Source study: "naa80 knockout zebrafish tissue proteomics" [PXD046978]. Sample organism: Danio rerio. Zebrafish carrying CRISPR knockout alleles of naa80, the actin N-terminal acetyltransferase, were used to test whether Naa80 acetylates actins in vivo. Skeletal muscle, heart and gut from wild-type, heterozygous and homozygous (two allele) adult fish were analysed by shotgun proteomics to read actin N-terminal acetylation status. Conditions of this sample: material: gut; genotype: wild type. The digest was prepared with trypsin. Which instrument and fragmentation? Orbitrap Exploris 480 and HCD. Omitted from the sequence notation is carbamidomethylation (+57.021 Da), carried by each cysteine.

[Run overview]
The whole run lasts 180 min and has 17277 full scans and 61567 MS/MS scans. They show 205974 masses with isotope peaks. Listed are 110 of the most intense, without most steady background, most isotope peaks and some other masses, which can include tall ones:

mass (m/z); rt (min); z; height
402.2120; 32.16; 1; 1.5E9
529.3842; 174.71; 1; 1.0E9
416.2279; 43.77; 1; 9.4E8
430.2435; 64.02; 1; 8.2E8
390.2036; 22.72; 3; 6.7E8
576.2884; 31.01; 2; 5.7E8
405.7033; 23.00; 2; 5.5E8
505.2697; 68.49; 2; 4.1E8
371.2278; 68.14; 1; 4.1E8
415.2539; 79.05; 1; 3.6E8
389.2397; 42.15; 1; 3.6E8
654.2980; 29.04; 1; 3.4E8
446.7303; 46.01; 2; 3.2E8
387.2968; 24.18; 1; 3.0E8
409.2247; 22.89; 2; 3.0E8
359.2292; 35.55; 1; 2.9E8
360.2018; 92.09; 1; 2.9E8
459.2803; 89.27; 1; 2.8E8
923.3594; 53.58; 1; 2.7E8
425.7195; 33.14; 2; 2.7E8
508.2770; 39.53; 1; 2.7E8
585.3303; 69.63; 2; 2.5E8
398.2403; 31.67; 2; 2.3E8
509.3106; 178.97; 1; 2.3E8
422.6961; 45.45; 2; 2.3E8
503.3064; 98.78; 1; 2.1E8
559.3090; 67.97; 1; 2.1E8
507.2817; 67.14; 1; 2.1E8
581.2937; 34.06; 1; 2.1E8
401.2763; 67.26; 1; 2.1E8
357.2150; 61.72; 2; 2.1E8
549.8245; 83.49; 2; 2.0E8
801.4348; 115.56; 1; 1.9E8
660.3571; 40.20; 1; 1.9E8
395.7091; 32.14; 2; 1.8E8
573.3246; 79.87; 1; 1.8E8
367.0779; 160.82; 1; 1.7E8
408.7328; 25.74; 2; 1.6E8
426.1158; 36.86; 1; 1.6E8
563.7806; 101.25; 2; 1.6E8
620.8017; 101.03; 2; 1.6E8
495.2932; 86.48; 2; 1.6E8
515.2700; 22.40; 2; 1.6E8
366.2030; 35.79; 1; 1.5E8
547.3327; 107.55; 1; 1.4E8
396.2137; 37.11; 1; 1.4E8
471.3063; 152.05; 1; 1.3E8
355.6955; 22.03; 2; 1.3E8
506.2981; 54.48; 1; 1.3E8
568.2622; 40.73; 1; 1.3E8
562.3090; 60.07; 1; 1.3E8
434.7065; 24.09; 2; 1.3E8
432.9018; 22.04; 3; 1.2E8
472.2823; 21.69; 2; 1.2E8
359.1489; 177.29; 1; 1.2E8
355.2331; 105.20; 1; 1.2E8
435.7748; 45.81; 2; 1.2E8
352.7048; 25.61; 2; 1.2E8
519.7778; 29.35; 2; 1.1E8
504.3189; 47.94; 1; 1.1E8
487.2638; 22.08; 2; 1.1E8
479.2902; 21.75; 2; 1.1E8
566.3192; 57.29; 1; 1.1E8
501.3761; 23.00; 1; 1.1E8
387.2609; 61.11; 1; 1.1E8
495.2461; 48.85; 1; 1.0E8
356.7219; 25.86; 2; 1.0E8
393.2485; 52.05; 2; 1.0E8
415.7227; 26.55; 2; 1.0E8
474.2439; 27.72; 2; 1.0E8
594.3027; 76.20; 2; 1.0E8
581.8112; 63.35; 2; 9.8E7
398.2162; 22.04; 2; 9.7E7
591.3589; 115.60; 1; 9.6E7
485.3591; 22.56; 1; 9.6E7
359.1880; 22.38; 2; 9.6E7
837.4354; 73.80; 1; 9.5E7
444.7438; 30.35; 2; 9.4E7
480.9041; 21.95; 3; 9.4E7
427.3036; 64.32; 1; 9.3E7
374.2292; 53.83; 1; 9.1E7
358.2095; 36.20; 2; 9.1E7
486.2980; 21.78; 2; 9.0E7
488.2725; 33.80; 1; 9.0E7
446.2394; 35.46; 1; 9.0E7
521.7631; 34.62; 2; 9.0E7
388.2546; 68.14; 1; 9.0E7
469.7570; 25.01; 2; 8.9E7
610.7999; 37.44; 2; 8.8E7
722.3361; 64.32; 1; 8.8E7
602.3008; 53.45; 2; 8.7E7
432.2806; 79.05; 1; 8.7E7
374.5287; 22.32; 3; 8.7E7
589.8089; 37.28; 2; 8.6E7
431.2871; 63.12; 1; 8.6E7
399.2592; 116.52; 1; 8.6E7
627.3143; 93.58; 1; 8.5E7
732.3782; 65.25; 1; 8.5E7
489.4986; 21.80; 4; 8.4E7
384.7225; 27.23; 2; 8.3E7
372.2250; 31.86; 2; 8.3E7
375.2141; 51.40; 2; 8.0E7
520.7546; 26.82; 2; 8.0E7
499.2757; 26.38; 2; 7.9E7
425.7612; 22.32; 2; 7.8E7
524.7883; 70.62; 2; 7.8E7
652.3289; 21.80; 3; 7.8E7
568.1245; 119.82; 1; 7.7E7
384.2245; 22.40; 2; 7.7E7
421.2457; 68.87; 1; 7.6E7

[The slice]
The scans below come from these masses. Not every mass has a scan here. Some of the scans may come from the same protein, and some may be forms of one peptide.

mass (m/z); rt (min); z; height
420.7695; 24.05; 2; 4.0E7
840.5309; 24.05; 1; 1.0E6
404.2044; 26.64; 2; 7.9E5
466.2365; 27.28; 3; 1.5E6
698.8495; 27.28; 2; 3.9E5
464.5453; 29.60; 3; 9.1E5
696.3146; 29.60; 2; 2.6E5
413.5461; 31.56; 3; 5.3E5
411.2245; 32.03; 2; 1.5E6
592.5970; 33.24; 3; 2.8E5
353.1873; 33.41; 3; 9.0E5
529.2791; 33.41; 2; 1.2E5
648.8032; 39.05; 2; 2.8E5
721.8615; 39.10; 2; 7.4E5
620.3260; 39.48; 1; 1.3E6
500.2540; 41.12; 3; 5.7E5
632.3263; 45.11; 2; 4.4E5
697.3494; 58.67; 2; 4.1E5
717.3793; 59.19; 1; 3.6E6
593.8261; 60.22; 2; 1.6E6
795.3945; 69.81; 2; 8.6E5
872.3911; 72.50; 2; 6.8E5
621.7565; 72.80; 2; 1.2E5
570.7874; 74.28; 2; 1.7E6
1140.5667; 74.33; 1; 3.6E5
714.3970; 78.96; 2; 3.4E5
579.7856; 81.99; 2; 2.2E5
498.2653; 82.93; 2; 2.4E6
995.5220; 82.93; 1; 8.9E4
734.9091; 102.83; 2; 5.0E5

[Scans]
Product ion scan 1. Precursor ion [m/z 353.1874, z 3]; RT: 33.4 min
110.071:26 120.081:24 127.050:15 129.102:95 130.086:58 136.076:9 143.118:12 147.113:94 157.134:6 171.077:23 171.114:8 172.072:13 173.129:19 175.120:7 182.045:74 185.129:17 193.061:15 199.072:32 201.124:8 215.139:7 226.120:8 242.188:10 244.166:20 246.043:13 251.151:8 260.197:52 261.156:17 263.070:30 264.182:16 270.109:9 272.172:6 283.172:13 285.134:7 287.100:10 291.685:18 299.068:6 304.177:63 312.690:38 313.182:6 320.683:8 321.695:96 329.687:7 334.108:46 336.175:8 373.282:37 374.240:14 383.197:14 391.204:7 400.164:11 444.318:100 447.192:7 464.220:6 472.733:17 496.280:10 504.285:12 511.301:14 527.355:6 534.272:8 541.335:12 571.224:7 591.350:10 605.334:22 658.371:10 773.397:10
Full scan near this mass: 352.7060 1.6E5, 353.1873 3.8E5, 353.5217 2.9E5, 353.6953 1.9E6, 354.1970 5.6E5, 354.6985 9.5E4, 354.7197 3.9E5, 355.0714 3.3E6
Assignment: LGNDFHINK [99%]
From: Small ribosomal subunit protein eS17 (rps17, Q6P6F0)
Assignments:
110.071	immonium H
120.081	immonium F
129.102	y1-H2O
130.086	y1-NH3
143.118	a2
147.113	y1
171.114	b2
261.156	y2
287.100	int. GND
329.687	y5^2+
374.240	y3
400.164	int. DFH
464.220	y8-NH3^2+
472.733	y8^2+
511.301	y4
658.371	y5
773.397	y6

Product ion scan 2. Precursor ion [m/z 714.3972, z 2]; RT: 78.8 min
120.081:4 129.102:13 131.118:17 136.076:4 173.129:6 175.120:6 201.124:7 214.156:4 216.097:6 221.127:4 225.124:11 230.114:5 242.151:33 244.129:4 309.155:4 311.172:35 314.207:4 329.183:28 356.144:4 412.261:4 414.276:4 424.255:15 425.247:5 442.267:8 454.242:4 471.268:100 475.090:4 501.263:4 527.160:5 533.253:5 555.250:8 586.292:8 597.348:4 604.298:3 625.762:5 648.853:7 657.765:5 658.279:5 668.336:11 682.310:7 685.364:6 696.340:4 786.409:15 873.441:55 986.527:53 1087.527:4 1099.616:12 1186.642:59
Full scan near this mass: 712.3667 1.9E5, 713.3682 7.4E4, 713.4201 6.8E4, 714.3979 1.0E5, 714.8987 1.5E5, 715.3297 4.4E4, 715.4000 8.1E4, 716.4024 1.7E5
Assignment: IQSIISTVDPAQR [99%]
From: Phosphoglucomutase-1 (pgm1, Q7SXW7)
Assignments:
173.129	int. SI-CO
175.120	y1
201.124	int. SI
214.156	a2
216.097	int. QS
225.124	b2-NH3
242.151	b2
311.172	b3-H2O
314.207	int. SII
329.183	b3
424.255	b4-H2O
425.247	b4-NH3
442.267	b4
454.242	y4-NH3
471.268	y4
586.292	y5
648.853	y12-H2O^2+
668.336	y6-NH3
685.364	y6
786.409	y7
873.441	y8
986.527	y9
1099.616	y10
1186.642	y11

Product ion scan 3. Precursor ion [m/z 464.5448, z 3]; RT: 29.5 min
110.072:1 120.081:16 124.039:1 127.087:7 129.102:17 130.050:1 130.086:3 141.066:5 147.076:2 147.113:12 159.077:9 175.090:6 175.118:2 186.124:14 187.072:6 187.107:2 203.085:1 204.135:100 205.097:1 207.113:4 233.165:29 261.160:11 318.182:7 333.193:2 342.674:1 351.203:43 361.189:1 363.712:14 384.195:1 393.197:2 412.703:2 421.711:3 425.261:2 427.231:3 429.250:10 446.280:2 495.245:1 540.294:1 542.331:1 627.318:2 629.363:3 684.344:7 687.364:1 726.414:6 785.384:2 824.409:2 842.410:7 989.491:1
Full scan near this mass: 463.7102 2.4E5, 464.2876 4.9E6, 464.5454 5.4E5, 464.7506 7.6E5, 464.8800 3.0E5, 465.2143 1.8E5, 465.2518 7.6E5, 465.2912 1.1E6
Assignment: GEESFGTGSDHIR [99%]
From: Phosphoglucomutase-1 (pgm1, Q7SXW7)
Assignments:
110.072	immonium H
120.081	immonium F
159.077	a2
175.118	y1
187.072	b2
342.674	y6^2+
384.195	y7-H2O^2+
393.197	y7^2+
412.703	y8-H2O^2+
421.711	y8^2+
425.261	y3
495.245	y9^2+
540.294	y4
627.318	y5
684.344	y6
785.384	y7
824.409	y8-H2O
842.410	y8
989.491	y9

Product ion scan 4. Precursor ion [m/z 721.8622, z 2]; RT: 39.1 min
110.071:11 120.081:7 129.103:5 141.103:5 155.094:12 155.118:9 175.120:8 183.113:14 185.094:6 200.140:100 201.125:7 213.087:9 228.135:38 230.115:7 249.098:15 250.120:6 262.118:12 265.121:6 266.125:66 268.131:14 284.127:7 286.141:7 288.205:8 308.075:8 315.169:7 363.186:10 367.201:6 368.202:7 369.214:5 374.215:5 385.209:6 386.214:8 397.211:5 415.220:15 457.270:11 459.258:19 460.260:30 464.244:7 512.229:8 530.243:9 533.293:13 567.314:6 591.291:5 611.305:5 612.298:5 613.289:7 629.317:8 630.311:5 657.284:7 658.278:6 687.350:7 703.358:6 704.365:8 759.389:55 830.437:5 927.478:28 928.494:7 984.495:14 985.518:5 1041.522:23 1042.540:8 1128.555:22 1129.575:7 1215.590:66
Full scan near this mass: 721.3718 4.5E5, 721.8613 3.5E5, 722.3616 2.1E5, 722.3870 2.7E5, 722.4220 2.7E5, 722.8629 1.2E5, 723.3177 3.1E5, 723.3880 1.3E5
Assignment: NISSGGPAPEGITDK [99%]
From: Phosphoglucomutase-1 (pgm1, Q7SXW7)
Assignments:
129.103	y1-H2O
183.113	int. IS-H2O
200.140	a2
201.125	int. IS
228.135	b2
315.169	b3
363.186	y3
397.211	int. PEGI
464.244	y9^2+
533.293	y5
613.289	b7
759.389	y7
927.478	y9
984.495	y10
1041.522	y11
1128.555	y12
1215.590	y13

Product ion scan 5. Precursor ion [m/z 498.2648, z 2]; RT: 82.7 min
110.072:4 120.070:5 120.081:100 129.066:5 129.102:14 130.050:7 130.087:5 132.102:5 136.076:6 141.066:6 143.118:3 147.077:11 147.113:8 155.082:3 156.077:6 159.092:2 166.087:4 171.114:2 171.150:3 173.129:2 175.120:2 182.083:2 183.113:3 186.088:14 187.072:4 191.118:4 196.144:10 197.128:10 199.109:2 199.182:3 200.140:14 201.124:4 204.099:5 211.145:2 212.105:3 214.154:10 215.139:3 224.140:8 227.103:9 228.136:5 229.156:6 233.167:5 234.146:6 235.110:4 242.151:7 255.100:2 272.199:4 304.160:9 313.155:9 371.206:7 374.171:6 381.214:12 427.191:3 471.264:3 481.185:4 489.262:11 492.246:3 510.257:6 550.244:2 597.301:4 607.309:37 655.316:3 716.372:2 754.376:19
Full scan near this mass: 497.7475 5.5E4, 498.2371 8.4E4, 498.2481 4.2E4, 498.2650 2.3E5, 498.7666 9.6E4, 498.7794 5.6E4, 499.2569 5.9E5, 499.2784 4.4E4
Assignment: QLFPEFSK [99%]
From: Carboxypeptidase (ctsa, Q6PHJ3)
Assignments:
120.081	immonium F
129.102	y1-H2O
130.087	y1-NH3
147.113	y1
199.109	int. PE-CO
214.154	a2
224.140	b2-H2O
227.103	int. PE
234.146	y2
235.110	int. FS
242.151	b2
304.160	y5^2+
371.206	b3-H2O
374.171	int. FPE
381.214	y3
489.262	precursor-H2O^2+
492.246	y4-H2O
510.257	y4
597.301	b5-H2O
607.309	y5
754.376	y6

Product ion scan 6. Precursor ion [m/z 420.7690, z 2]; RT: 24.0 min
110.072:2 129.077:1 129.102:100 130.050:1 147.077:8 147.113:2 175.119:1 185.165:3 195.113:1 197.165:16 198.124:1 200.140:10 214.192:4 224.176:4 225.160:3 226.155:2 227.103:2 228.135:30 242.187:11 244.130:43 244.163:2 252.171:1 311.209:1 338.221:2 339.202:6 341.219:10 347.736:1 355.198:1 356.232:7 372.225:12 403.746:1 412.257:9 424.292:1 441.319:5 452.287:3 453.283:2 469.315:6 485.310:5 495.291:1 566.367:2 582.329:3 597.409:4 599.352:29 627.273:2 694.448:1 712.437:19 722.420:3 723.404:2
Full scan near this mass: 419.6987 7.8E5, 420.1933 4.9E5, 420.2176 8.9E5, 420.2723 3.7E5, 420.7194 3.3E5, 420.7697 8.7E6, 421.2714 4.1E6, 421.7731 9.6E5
Assignment: KLNLQPK [99%]
From: NHS-like protein 1 isoform X1 (nhsl1a, A0A8M2B5T0)
Assignments:
129.102	y1-H2O
147.113	y1
214.192	a2
224.176	b2-H2O
225.160	b2-NH3
226.155	b4-H2O^2+
242.187	b2
244.163	y2
338.221	b3-H2O
339.202	b3-NH3
341.219	int. LNL
355.198	y3-NH3
356.232	b3
372.225	y3
412.257	precursor-NH3^2+
441.319	a4
452.287	b4-NH3
469.315	b4
485.310	y4
582.329	y5-NH3
599.352	y5
712.437	y6

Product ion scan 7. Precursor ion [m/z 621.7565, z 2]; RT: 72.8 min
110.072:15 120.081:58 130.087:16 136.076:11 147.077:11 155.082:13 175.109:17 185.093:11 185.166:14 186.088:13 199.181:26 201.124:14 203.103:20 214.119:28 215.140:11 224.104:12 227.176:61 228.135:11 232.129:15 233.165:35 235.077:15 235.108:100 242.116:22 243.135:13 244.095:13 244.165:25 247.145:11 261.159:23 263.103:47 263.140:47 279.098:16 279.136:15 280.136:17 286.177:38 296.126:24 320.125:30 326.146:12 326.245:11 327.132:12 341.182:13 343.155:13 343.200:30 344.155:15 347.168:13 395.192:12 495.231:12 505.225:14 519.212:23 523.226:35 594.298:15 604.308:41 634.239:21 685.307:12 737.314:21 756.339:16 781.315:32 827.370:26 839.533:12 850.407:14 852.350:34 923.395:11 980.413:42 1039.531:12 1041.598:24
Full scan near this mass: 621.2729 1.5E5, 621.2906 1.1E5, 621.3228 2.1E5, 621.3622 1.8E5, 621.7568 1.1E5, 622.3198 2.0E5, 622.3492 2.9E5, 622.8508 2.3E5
Assignment: DFGAAFDGDGDR [99%]
From: Phosphoglucomutase-1 (pgm1, Q7SXW7)
Assignments:
120.081	immonium F
235.108	a2
263.103	b2
320.125	b3
347.168	y3
519.212	y5
634.239	y6
781.315	b8
852.350	y8
923.395	y9
980.413	y10

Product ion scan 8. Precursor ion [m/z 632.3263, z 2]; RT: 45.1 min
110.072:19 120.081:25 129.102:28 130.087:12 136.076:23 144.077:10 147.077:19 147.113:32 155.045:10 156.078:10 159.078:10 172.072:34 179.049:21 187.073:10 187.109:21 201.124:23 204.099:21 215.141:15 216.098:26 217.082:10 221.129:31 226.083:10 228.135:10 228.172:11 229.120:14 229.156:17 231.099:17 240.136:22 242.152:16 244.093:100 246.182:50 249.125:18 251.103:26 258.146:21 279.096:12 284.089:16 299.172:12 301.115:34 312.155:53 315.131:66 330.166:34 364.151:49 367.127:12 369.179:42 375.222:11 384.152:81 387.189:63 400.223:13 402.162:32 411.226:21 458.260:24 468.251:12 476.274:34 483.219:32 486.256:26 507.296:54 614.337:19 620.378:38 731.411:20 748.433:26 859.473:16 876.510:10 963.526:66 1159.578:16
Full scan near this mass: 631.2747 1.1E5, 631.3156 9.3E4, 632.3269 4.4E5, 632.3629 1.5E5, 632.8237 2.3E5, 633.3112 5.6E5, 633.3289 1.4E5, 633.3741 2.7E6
Assignment: NGESQQIGGFVK [90%]
From: Carboxypeptidase (ctsa, Q6PHJ3)
Assignments:
120.081	immonium F
129.102	y1-H2O
130.087	y1-NH3
144.077	a2
147.113	y1
155.045	b2-NH3
172.072	b2
228.135	int. IGG
228.172	y2-H2O
229.156	y2-NH3
246.182	y2
284.089	b3-NH3
299.172	int. QIG
301.115	b3
402.162	int. GESQ
507.296	y5
620.378	y6
731.411	y7-NH3
748.433	y7
859.473	y8-NH3
963.526	y9

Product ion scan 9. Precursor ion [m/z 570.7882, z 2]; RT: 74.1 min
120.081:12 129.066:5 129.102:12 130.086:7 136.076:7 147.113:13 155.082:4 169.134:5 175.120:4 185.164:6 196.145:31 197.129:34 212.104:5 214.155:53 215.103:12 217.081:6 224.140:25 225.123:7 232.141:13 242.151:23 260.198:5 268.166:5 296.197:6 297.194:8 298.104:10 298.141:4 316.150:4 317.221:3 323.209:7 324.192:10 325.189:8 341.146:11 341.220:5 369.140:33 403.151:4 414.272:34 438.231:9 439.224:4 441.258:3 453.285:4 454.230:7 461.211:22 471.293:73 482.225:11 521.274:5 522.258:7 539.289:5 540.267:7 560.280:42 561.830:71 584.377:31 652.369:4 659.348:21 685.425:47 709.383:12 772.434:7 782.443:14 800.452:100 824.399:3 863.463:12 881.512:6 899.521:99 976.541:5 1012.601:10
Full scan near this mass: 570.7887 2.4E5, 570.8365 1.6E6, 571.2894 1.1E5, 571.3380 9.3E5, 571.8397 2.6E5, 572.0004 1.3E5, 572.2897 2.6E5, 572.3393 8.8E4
Assignment: (-17.03)-QEGALVVGGDGR [99%]
From: Phosphoglucomutase-1 (pgm1, Q7SXW7)
Assignments:
175.120	y1
232.141	y2
298.104	b3
341.146	a4
369.140	b4
454.230	a5
461.211	y5
482.225	b5
560.280	y6
659.348	y7
772.434	y8

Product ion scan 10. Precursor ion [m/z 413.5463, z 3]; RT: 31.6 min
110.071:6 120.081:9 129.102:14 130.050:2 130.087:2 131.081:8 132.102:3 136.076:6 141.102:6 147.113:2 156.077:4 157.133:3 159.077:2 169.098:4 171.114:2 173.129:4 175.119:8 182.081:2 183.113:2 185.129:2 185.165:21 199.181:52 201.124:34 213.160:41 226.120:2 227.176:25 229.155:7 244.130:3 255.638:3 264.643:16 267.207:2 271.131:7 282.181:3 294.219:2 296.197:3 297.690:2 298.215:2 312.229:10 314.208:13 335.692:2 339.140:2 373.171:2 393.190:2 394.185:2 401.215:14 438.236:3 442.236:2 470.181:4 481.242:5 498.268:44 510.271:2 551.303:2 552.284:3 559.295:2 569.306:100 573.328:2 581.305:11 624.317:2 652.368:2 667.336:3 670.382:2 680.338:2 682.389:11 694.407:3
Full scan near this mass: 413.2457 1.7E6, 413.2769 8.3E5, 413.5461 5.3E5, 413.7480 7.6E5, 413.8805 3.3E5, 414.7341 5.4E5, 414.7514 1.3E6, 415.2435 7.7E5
Assignment: GSGHMVPTDKPI [75%]
From: Carboxypeptidase (ctsa, Q6PHJ3), if the peptide is right
Assignments:
110.071	immonium H
132.102	y1
229.155	y2
335.692	y6^2+
339.140	b4
442.236	y8-NH3^2+
470.181	b5
510.271	y9-H2O^2+
573.328	y5
652.368	y6-H2O
670.382	y6

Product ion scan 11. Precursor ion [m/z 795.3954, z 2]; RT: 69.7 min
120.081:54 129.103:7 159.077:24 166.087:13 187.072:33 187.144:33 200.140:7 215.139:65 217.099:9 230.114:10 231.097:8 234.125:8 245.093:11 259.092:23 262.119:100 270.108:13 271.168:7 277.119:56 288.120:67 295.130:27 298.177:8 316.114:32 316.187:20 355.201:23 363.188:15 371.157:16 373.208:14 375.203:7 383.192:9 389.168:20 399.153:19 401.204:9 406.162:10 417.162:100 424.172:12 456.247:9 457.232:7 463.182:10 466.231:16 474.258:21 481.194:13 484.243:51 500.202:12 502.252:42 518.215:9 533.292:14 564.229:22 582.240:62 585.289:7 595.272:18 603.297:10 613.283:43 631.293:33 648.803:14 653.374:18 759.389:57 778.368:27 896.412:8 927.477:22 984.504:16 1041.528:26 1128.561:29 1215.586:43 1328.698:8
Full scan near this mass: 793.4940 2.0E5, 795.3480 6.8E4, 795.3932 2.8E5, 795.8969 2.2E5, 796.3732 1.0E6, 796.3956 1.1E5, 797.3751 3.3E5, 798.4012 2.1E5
Compared with scan 4, this peptide measures about 147.07 Da heavier. The peaks in common include that scan's y3, y5, y7, y9, y10, y11, y12 and y13. Shifted by that mass: that scan's b2 to 375.203 (b3 here).
Assignment: FNISSGGPAPEGITDK [99%]
From: Phosphoglucomutase-1 (pgm1, Q7SXW7)
Assignments:
120.081	immonium F
129.103	y1-H2O
234.125	a2
245.093	b2-NH3
262.119	b2
363.188	y3
375.203	b3
401.204	int. EGIT
484.243	y10-NH3^2+
533.292	y5
613.283	int. PEGITD
759.389	y7
927.477	y9
984.504	y10
1041.528	y11
1128.561	y12
1215.586	y13

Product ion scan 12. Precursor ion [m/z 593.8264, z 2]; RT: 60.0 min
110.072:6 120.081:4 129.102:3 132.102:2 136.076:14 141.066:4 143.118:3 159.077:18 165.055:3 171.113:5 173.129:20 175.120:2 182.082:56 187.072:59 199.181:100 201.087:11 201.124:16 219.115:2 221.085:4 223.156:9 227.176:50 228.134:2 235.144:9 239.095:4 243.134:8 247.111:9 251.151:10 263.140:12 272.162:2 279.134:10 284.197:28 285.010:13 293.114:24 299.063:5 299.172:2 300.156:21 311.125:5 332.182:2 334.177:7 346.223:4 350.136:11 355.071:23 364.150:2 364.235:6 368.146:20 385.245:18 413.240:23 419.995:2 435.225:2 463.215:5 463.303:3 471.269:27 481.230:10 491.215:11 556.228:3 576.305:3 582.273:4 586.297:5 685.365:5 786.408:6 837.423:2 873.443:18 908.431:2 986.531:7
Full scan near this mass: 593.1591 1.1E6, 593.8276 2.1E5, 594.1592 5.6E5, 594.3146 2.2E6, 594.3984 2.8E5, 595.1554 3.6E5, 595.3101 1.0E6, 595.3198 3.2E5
Relative to scan 2, this peptide measures about 241.14 Da lighter. Recurring here: scan 2's y1, y4, y5, y6, y7, y8 and y9. Moved by the same mass: scan 2's b4 to 201.124 (b2 here).
Assignment: SIISTVDPAQR [90%]
From: Phosphoglucomutase-1 (pgm1, Q7SXW7)
Assignments:
173.129	a2
175.120	y1
201.124	b2
334.177	y6-H2O^2+
471.269	y4
586.297	y5
685.365	y6
786.408	y7
873.443	y8
986.531	y9

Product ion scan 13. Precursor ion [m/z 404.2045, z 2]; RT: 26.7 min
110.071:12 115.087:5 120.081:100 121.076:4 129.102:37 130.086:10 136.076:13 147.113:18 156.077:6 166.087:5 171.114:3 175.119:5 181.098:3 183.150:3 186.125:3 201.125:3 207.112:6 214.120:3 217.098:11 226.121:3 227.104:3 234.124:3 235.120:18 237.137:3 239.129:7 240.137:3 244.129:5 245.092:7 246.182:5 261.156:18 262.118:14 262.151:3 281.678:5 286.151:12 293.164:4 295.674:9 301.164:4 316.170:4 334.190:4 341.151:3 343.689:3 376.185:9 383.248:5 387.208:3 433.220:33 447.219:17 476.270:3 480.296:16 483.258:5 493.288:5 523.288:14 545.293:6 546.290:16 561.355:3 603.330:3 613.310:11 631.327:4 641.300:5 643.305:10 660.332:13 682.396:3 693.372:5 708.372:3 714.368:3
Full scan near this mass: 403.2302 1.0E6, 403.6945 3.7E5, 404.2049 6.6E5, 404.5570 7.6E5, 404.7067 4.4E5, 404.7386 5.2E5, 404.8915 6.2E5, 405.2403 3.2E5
Assignment: FNVADNK [99%]
From: Carboxypeptidase (ctsa, Q6PHJ3)
Assignments:
120.081	immonium F
129.102	y1-H2O
130.086	y1-NH3
147.113	y1
171.114	int. VA
186.125	int. NV-CO
214.120	int. NV
234.124	a2
244.129	y2-NH3
245.092	b2-NH3
261.156	y2
262.118	b2
376.185	y3
447.219	y4
546.290	y5
643.305	y6-NH3
660.332	y6

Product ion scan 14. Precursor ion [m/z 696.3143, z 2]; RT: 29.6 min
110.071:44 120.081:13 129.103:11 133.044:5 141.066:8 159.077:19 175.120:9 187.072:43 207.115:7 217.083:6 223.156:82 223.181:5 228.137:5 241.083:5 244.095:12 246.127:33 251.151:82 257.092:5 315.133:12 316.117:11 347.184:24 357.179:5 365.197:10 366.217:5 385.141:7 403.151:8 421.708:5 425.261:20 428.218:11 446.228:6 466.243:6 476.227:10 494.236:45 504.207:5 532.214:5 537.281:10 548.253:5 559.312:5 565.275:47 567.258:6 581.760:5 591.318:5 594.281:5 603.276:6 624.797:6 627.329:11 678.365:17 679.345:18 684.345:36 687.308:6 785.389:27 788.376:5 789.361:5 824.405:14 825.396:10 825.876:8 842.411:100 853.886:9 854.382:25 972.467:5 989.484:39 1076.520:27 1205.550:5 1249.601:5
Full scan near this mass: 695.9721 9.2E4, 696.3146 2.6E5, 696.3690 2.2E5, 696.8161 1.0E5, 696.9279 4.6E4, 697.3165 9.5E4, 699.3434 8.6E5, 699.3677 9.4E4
The same neutral mass as scan 3, in a different charge state and at about the same time. The peaks in common include that scan's y1, y3, y5, y6, y7, y8, y8^2+ and y9.
Assignment: GEESFGTGSDHIR [99%]
From: Phosphoglucomutase-1 (pgm1, Q7SXW7)
Assignments:
110.071	immonium H
120.081	immonium F
159.077	a2
175.120	y1
187.072	b2
217.083	int. ES
223.156	int. HI-CO
251.151	int. HI
316.117	b3
385.141	b4-H2O
403.151	b4
421.708	y8^2+
425.261	y3
532.214	b5-H2O
594.281	y11-H2O^2+
603.276	y11^2+
627.329	y5
684.345	y6
687.308	precursor-H2O^2+
785.389	y7
824.405	y8-H2O
825.396	y8-NH3
842.411	y8
972.467	y9-NH3
989.484	y9
1076.520	y10
1205.550	y11

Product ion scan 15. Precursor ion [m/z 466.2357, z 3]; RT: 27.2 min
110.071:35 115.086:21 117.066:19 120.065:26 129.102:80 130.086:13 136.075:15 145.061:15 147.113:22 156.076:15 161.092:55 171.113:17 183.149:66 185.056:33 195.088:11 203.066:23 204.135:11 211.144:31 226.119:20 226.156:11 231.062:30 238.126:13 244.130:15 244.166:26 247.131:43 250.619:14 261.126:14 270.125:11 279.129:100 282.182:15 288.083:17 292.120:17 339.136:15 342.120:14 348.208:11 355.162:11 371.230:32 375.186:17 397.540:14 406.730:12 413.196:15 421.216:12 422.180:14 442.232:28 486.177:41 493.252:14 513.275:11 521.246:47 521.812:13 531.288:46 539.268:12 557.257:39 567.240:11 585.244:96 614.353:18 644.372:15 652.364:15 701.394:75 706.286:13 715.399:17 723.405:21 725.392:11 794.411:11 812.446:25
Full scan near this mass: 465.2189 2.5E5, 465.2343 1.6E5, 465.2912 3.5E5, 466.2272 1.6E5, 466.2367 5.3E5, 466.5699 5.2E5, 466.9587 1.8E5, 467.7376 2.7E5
Assignment: GSGHM(+15.99)VPTDKPIAA [99%]
From: Carboxypeptidase (ctsa, Q6PHJ3)
Assignments:
110.071	immonium H
117.066	a2
145.061	b2
161.092	y2
282.182	int. PIA
342.120	int. GHM(+15.99)
371.230	y4
406.730	y8^2+
422.180	b5-CH4SO
442.232	int. PTDK
486.177	b5
521.246	b6-CH4SO
567.240	b6-H2O
585.244	b6
614.353	y6
652.364	int. PTDKPI
715.399	y7
812.446	y8

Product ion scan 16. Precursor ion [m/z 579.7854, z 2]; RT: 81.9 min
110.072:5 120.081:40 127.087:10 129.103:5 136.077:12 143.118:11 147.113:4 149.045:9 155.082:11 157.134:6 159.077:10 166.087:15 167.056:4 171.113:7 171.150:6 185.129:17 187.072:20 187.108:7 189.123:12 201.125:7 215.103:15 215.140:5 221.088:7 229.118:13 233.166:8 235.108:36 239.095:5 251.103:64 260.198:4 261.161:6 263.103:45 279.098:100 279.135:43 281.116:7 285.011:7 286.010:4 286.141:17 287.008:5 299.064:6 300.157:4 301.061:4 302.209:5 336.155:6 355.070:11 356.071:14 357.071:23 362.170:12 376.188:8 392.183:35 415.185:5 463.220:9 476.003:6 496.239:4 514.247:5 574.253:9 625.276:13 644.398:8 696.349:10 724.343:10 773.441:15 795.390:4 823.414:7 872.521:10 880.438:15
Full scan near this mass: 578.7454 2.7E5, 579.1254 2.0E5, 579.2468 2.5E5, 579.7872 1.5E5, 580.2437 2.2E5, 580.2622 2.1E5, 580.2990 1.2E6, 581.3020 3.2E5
Assignment: LDAMHGVVGPY [99%]
From: Phosphoglucomutase-1 (pgm1, Q7SXW7)
Assignments:
110.072	immonium H
136.077	immonium Y
201.125	a2
229.118	b2
279.135	y2
300.157	b3
336.155	y3
625.276	b6
696.349	a7
724.343	b7
823.414	b8
880.438	b9

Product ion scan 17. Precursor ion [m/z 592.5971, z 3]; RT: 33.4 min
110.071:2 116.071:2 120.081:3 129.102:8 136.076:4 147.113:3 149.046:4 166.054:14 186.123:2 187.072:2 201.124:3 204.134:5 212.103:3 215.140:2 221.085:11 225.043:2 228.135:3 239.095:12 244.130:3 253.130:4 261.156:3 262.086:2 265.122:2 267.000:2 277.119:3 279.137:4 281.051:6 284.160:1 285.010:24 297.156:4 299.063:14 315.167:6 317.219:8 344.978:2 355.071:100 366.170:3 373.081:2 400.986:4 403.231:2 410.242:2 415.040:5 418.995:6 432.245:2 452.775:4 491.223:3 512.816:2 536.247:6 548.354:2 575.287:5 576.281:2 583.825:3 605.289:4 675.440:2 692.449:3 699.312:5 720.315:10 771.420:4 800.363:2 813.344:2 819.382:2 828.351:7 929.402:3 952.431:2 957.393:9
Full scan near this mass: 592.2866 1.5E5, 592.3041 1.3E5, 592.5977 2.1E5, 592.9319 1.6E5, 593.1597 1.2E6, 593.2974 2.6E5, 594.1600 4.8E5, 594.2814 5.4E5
Assignment: TRYDYEEVDSDAANK [99%]
From: Phosphoglucomutase-1 (pgm1, Q7SXW7)
Assignments:
129.102	y1-H2O
136.076	immonium Y
147.113	y1
244.130	y2-NH3
261.156	y2
315.167	y3-NH3
403.231	y4
536.247	b4
605.289	y6
699.312	b5
720.315	y7
800.363	a6
819.382	y8
828.351	b6
929.402	a7
957.393	b7

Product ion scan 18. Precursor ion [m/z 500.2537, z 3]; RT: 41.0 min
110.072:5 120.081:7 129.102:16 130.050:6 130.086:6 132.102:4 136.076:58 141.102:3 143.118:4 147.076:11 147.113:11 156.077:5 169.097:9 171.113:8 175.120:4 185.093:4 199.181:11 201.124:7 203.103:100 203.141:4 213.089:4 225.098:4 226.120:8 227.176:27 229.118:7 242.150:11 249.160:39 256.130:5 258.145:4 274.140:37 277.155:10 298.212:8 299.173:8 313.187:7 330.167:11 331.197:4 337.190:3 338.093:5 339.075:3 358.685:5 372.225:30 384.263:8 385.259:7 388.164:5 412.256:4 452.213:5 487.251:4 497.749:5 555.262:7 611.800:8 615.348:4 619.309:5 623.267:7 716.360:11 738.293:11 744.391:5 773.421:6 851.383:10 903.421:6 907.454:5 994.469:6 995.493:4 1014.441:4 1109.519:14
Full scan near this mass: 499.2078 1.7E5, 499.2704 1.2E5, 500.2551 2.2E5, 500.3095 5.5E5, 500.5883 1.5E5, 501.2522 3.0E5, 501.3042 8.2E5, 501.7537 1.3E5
Assignment: LYIDSYEKDPQK [99%]
From: Phosphoglucomutase-1 (pgm1, Q7SXW7)
Assignments:
129.102	y1-H2O
130.086	y1-NH3
136.076	immonium Y
147.113	y1
249.160	a2
258.145	y2-NH3
277.155	b2
299.173	y5-H2O^2+
372.225	y3
487.251	y4
497.749	y8^2+
555.262	y9^2+
611.800	y10^2+
615.348	y5
744.391	y6
907.454	y7
1109.519	y9

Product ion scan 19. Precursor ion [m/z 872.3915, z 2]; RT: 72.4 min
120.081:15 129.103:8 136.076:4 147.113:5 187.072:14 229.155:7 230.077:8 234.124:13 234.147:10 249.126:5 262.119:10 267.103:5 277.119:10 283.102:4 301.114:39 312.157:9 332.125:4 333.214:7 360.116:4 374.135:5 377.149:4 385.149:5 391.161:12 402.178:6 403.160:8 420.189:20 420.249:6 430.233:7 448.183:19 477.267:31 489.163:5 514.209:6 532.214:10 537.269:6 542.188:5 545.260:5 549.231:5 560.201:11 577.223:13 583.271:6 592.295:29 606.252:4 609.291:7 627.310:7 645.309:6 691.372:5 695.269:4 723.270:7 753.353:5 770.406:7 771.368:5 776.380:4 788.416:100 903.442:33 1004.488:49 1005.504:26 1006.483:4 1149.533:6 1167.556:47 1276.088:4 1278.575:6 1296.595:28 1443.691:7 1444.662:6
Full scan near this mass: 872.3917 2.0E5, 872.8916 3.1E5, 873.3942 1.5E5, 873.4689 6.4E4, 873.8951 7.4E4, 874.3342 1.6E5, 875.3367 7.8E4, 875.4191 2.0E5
Assignment: ADNFEYTDPVDGSVSK [99%]
From: Phosphoglucomutase-1 (pgm1, Q7SXW7)
Assignments:
120.081	immonium F
129.103	y1-H2O
136.076	immonium Y
147.113	y1
187.072	b2
230.077	int. DN
234.124	int. NF-CO
234.147	y2
249.126	int. FE-CO
262.119	int. NF
277.119	int. FE
283.102	b3-H2O
301.114	b3
312.157	int. DPV
333.214	y3
377.149	int. DNF
391.161	int. NFE
420.189	a4
420.249	y4
448.183	b4
477.267	y5
549.231	a5
560.201	b5-NH3
577.223	b5
592.295	y6
691.372	y7
723.270	b6-NH3
770.406	y8-H2O
788.416	y8
903.442	y9
1004.488	y10
1149.533	y11-H2O
1167.556	y11
1278.575	y12-H2O
1296.595	y12

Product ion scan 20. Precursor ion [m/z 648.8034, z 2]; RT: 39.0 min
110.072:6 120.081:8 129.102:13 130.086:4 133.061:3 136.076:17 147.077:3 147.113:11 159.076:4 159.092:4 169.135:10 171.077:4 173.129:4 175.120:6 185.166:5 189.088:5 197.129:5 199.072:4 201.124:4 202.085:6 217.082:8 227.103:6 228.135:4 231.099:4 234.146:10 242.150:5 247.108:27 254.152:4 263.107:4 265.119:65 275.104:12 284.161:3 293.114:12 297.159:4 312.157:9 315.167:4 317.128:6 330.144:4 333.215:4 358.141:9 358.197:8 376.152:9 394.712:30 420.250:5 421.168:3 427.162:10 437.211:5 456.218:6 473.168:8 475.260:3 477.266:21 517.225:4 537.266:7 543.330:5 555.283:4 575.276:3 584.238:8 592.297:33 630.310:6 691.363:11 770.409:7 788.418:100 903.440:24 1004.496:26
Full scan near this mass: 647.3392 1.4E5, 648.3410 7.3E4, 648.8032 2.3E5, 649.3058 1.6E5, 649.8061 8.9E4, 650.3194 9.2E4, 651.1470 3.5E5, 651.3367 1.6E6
Relative to scan 19, this peptide measures about 447.18 Da lighter. Shared peaks include scan 19's y3, y4, y5, y6, y7, y8, y9 and y10.
Assignment: EYTDPVDGSVSK [99%]
From: Phosphoglucomutase-1 (pgm1, Q7SXW7)
Assignments:
129.102	y1-H2O
130.086	y1-NH3
136.076	immonium Y
147.113	y1
169.135	int. PV-CO
189.088	int. TD-CO
197.129	int. PV
199.072	int. TD-H2O
217.082	int. TD
234.146	y2
265.119	a2
275.104	b2-H2O
293.114	b2
312.157	int. DPV
333.215	y3
376.152	b3-H2O
394.712	y8^2+
420.250	y4
477.266	y5
555.283	int. PVDGSV
575.276	y6-NH3
592.297	y6
691.363	y7
770.409	y8-H2O
788.418	y8
903.440	y9
1004.496	y10

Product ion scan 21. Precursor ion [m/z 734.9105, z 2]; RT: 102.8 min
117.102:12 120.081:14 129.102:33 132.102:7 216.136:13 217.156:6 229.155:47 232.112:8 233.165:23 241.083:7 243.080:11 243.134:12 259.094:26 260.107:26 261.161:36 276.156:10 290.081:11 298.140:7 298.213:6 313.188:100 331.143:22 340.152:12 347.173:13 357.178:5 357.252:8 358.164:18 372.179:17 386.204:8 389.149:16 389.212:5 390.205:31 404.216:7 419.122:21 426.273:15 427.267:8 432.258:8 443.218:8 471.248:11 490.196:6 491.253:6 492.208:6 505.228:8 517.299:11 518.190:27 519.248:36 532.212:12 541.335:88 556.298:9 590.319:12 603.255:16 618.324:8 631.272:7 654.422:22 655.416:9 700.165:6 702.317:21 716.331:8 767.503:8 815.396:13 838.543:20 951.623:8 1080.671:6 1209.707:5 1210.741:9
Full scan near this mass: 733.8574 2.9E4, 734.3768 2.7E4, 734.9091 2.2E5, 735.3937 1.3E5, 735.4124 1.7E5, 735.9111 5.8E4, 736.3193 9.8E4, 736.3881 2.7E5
Assignment: VCEEIAIIPSKPL [99%]
From: Small ribosomal subunit protein eS17 (rps17, Q6P6F0)
Assignments:
132.102	y1
229.155	y2
232.112	a2
260.107	b2
298.213	int. IAI
313.188	int. PSK
357.252	y3
372.179	int. EEI
389.149	b3
419.122	int. CEE
426.273	y4-H2O
490.196	a4
518.190	b4
532.212	int. CEEI
541.335	y5
631.272	b5
654.422	y6
702.317	b6
767.503	y7
815.396	b7
838.543	y8
951.623	y9
1080.671	y10
1209.707	y11

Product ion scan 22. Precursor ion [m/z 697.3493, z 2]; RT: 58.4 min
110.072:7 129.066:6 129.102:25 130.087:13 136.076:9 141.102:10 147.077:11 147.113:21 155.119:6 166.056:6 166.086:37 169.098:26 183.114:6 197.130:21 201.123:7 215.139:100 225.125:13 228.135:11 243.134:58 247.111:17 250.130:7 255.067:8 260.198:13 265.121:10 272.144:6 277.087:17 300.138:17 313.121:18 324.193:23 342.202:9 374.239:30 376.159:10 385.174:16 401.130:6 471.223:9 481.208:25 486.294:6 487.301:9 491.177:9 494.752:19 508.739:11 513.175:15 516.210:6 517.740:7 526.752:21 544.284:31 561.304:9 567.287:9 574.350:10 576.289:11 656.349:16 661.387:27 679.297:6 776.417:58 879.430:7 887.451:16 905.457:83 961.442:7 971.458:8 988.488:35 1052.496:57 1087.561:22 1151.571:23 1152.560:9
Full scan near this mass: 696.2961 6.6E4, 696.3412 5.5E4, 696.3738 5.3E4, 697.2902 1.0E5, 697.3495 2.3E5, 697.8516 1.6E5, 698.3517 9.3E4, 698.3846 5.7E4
Assignment: EIVM(+15.99)EDSSINLK [99%]
From: Carboxypeptidase (ctsa, Q6PHJ3)
Assignments:
129.102	y1-H2O
130.087	y1-NH3
147.113	y1
183.114	int. SI-H2O
201.123	int. SI
215.139	a2
225.125	b2-H2O
228.135	int. IN
243.134	b2
247.111	int. VM(+15.99)
260.198	y2
277.087	int. M(+15.99)E
324.193	b3-H2O
342.202	b3
374.239	y3
471.223	b4-H2O
494.752	y9-CH4SO^2+
517.740	y9-H2O^2+
526.752	y9^2+
544.284	y10-CH4SO^2+
567.287	y10-H2O^2+
574.350	y5
576.289	y10^2+
661.387	y6
776.417	y7
887.451	y8-H2O
905.457	y8
1052.496	y9
1087.561	y10-CH4SO
1151.571	y10

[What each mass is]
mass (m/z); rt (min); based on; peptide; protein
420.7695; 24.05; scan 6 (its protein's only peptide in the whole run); KLNLQPK; nhsl1a (rests on one peptide)
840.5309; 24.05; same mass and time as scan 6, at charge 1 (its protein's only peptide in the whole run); KLNLQPK; nhsl1a (rests on one peptide)
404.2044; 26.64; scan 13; FNVADNK; ctsa
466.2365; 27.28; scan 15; GSGHM(+15.99)VPTDKPIAA; ctsa
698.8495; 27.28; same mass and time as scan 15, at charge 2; GSGHM(+15.99)VPTDKPIAA; ctsa
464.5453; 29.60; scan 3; GEESFGTGSDHIR; pgm1
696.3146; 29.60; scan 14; GEESFGTGSDHIR; pgm1
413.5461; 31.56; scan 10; GSGHMVPTDKPI (uncertain); ctsa, if the peptide is right
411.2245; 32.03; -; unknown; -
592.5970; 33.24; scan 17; TRYDYEEVDSDAANK; pgm1
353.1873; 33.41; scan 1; LGNDFHINK; rps17
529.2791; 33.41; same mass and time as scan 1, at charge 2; LGNDFHINK; rps17
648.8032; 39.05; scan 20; EYTDPVDGSVSK; pgm1
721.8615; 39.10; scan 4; NISSGGPAPEGITDK; pgm1
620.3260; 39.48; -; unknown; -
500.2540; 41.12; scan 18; LYIDSYEKDPQK; pgm1
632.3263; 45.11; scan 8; NGESQQIGGFVK; ctsa
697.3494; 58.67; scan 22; EIVM(+15.99)EDSSINLK; ctsa
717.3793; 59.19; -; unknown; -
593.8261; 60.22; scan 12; SIISTVDPAQR; pgm1
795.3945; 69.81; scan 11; FNISSGGPAPEGITDK; pgm1
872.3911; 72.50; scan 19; ADNFEYTDPVDGSVSK; pgm1
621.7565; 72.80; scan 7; DFGAAFDGDGDR; pgm1
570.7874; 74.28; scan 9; (-17.03)-QEGALVVGGDGR; pgm1
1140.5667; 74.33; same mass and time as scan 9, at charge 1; (-17.03)-QEGALVVGGDGR; pgm1
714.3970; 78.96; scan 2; IQSIISTVDPAQR; pgm1
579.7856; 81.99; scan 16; LDAMHGVVGPY; pgm1
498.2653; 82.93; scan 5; QLFPEFSK; ctsa
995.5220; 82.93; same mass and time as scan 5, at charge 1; QLFPEFSK; ctsa
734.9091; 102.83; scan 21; VCEEIAIIPSKPL; rps17

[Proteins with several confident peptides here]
- Scans 1 and 21: 2 peptides of Small ribosomal subunit protein eS17 (rps17, Q6P6F0). These scans cover residues 24-32 and 34-46 of its 134 residues.
- Scans 2, 3, 4, 7, 9, 11, 12, 14, 16, 17, 18, 19 and 20: 12 peptides of Phosphoglucomutase-1 (pgm1, Q7SXW7). These scans cover residues 40-64, 131-146, 221-231, 281-292, 374-386, 425-439, 470-485 and 515-526 of its 561 residues.
- Scans 5, 8, 13, 15 and 22: 5 peptides of Carboxypeptidase (ctsa, Q6PHJ3). These scans cover residues 43-49, 151-158, 178-189, 422-433 and 445-458 of its 471 residues. Scan 10 may belong here too.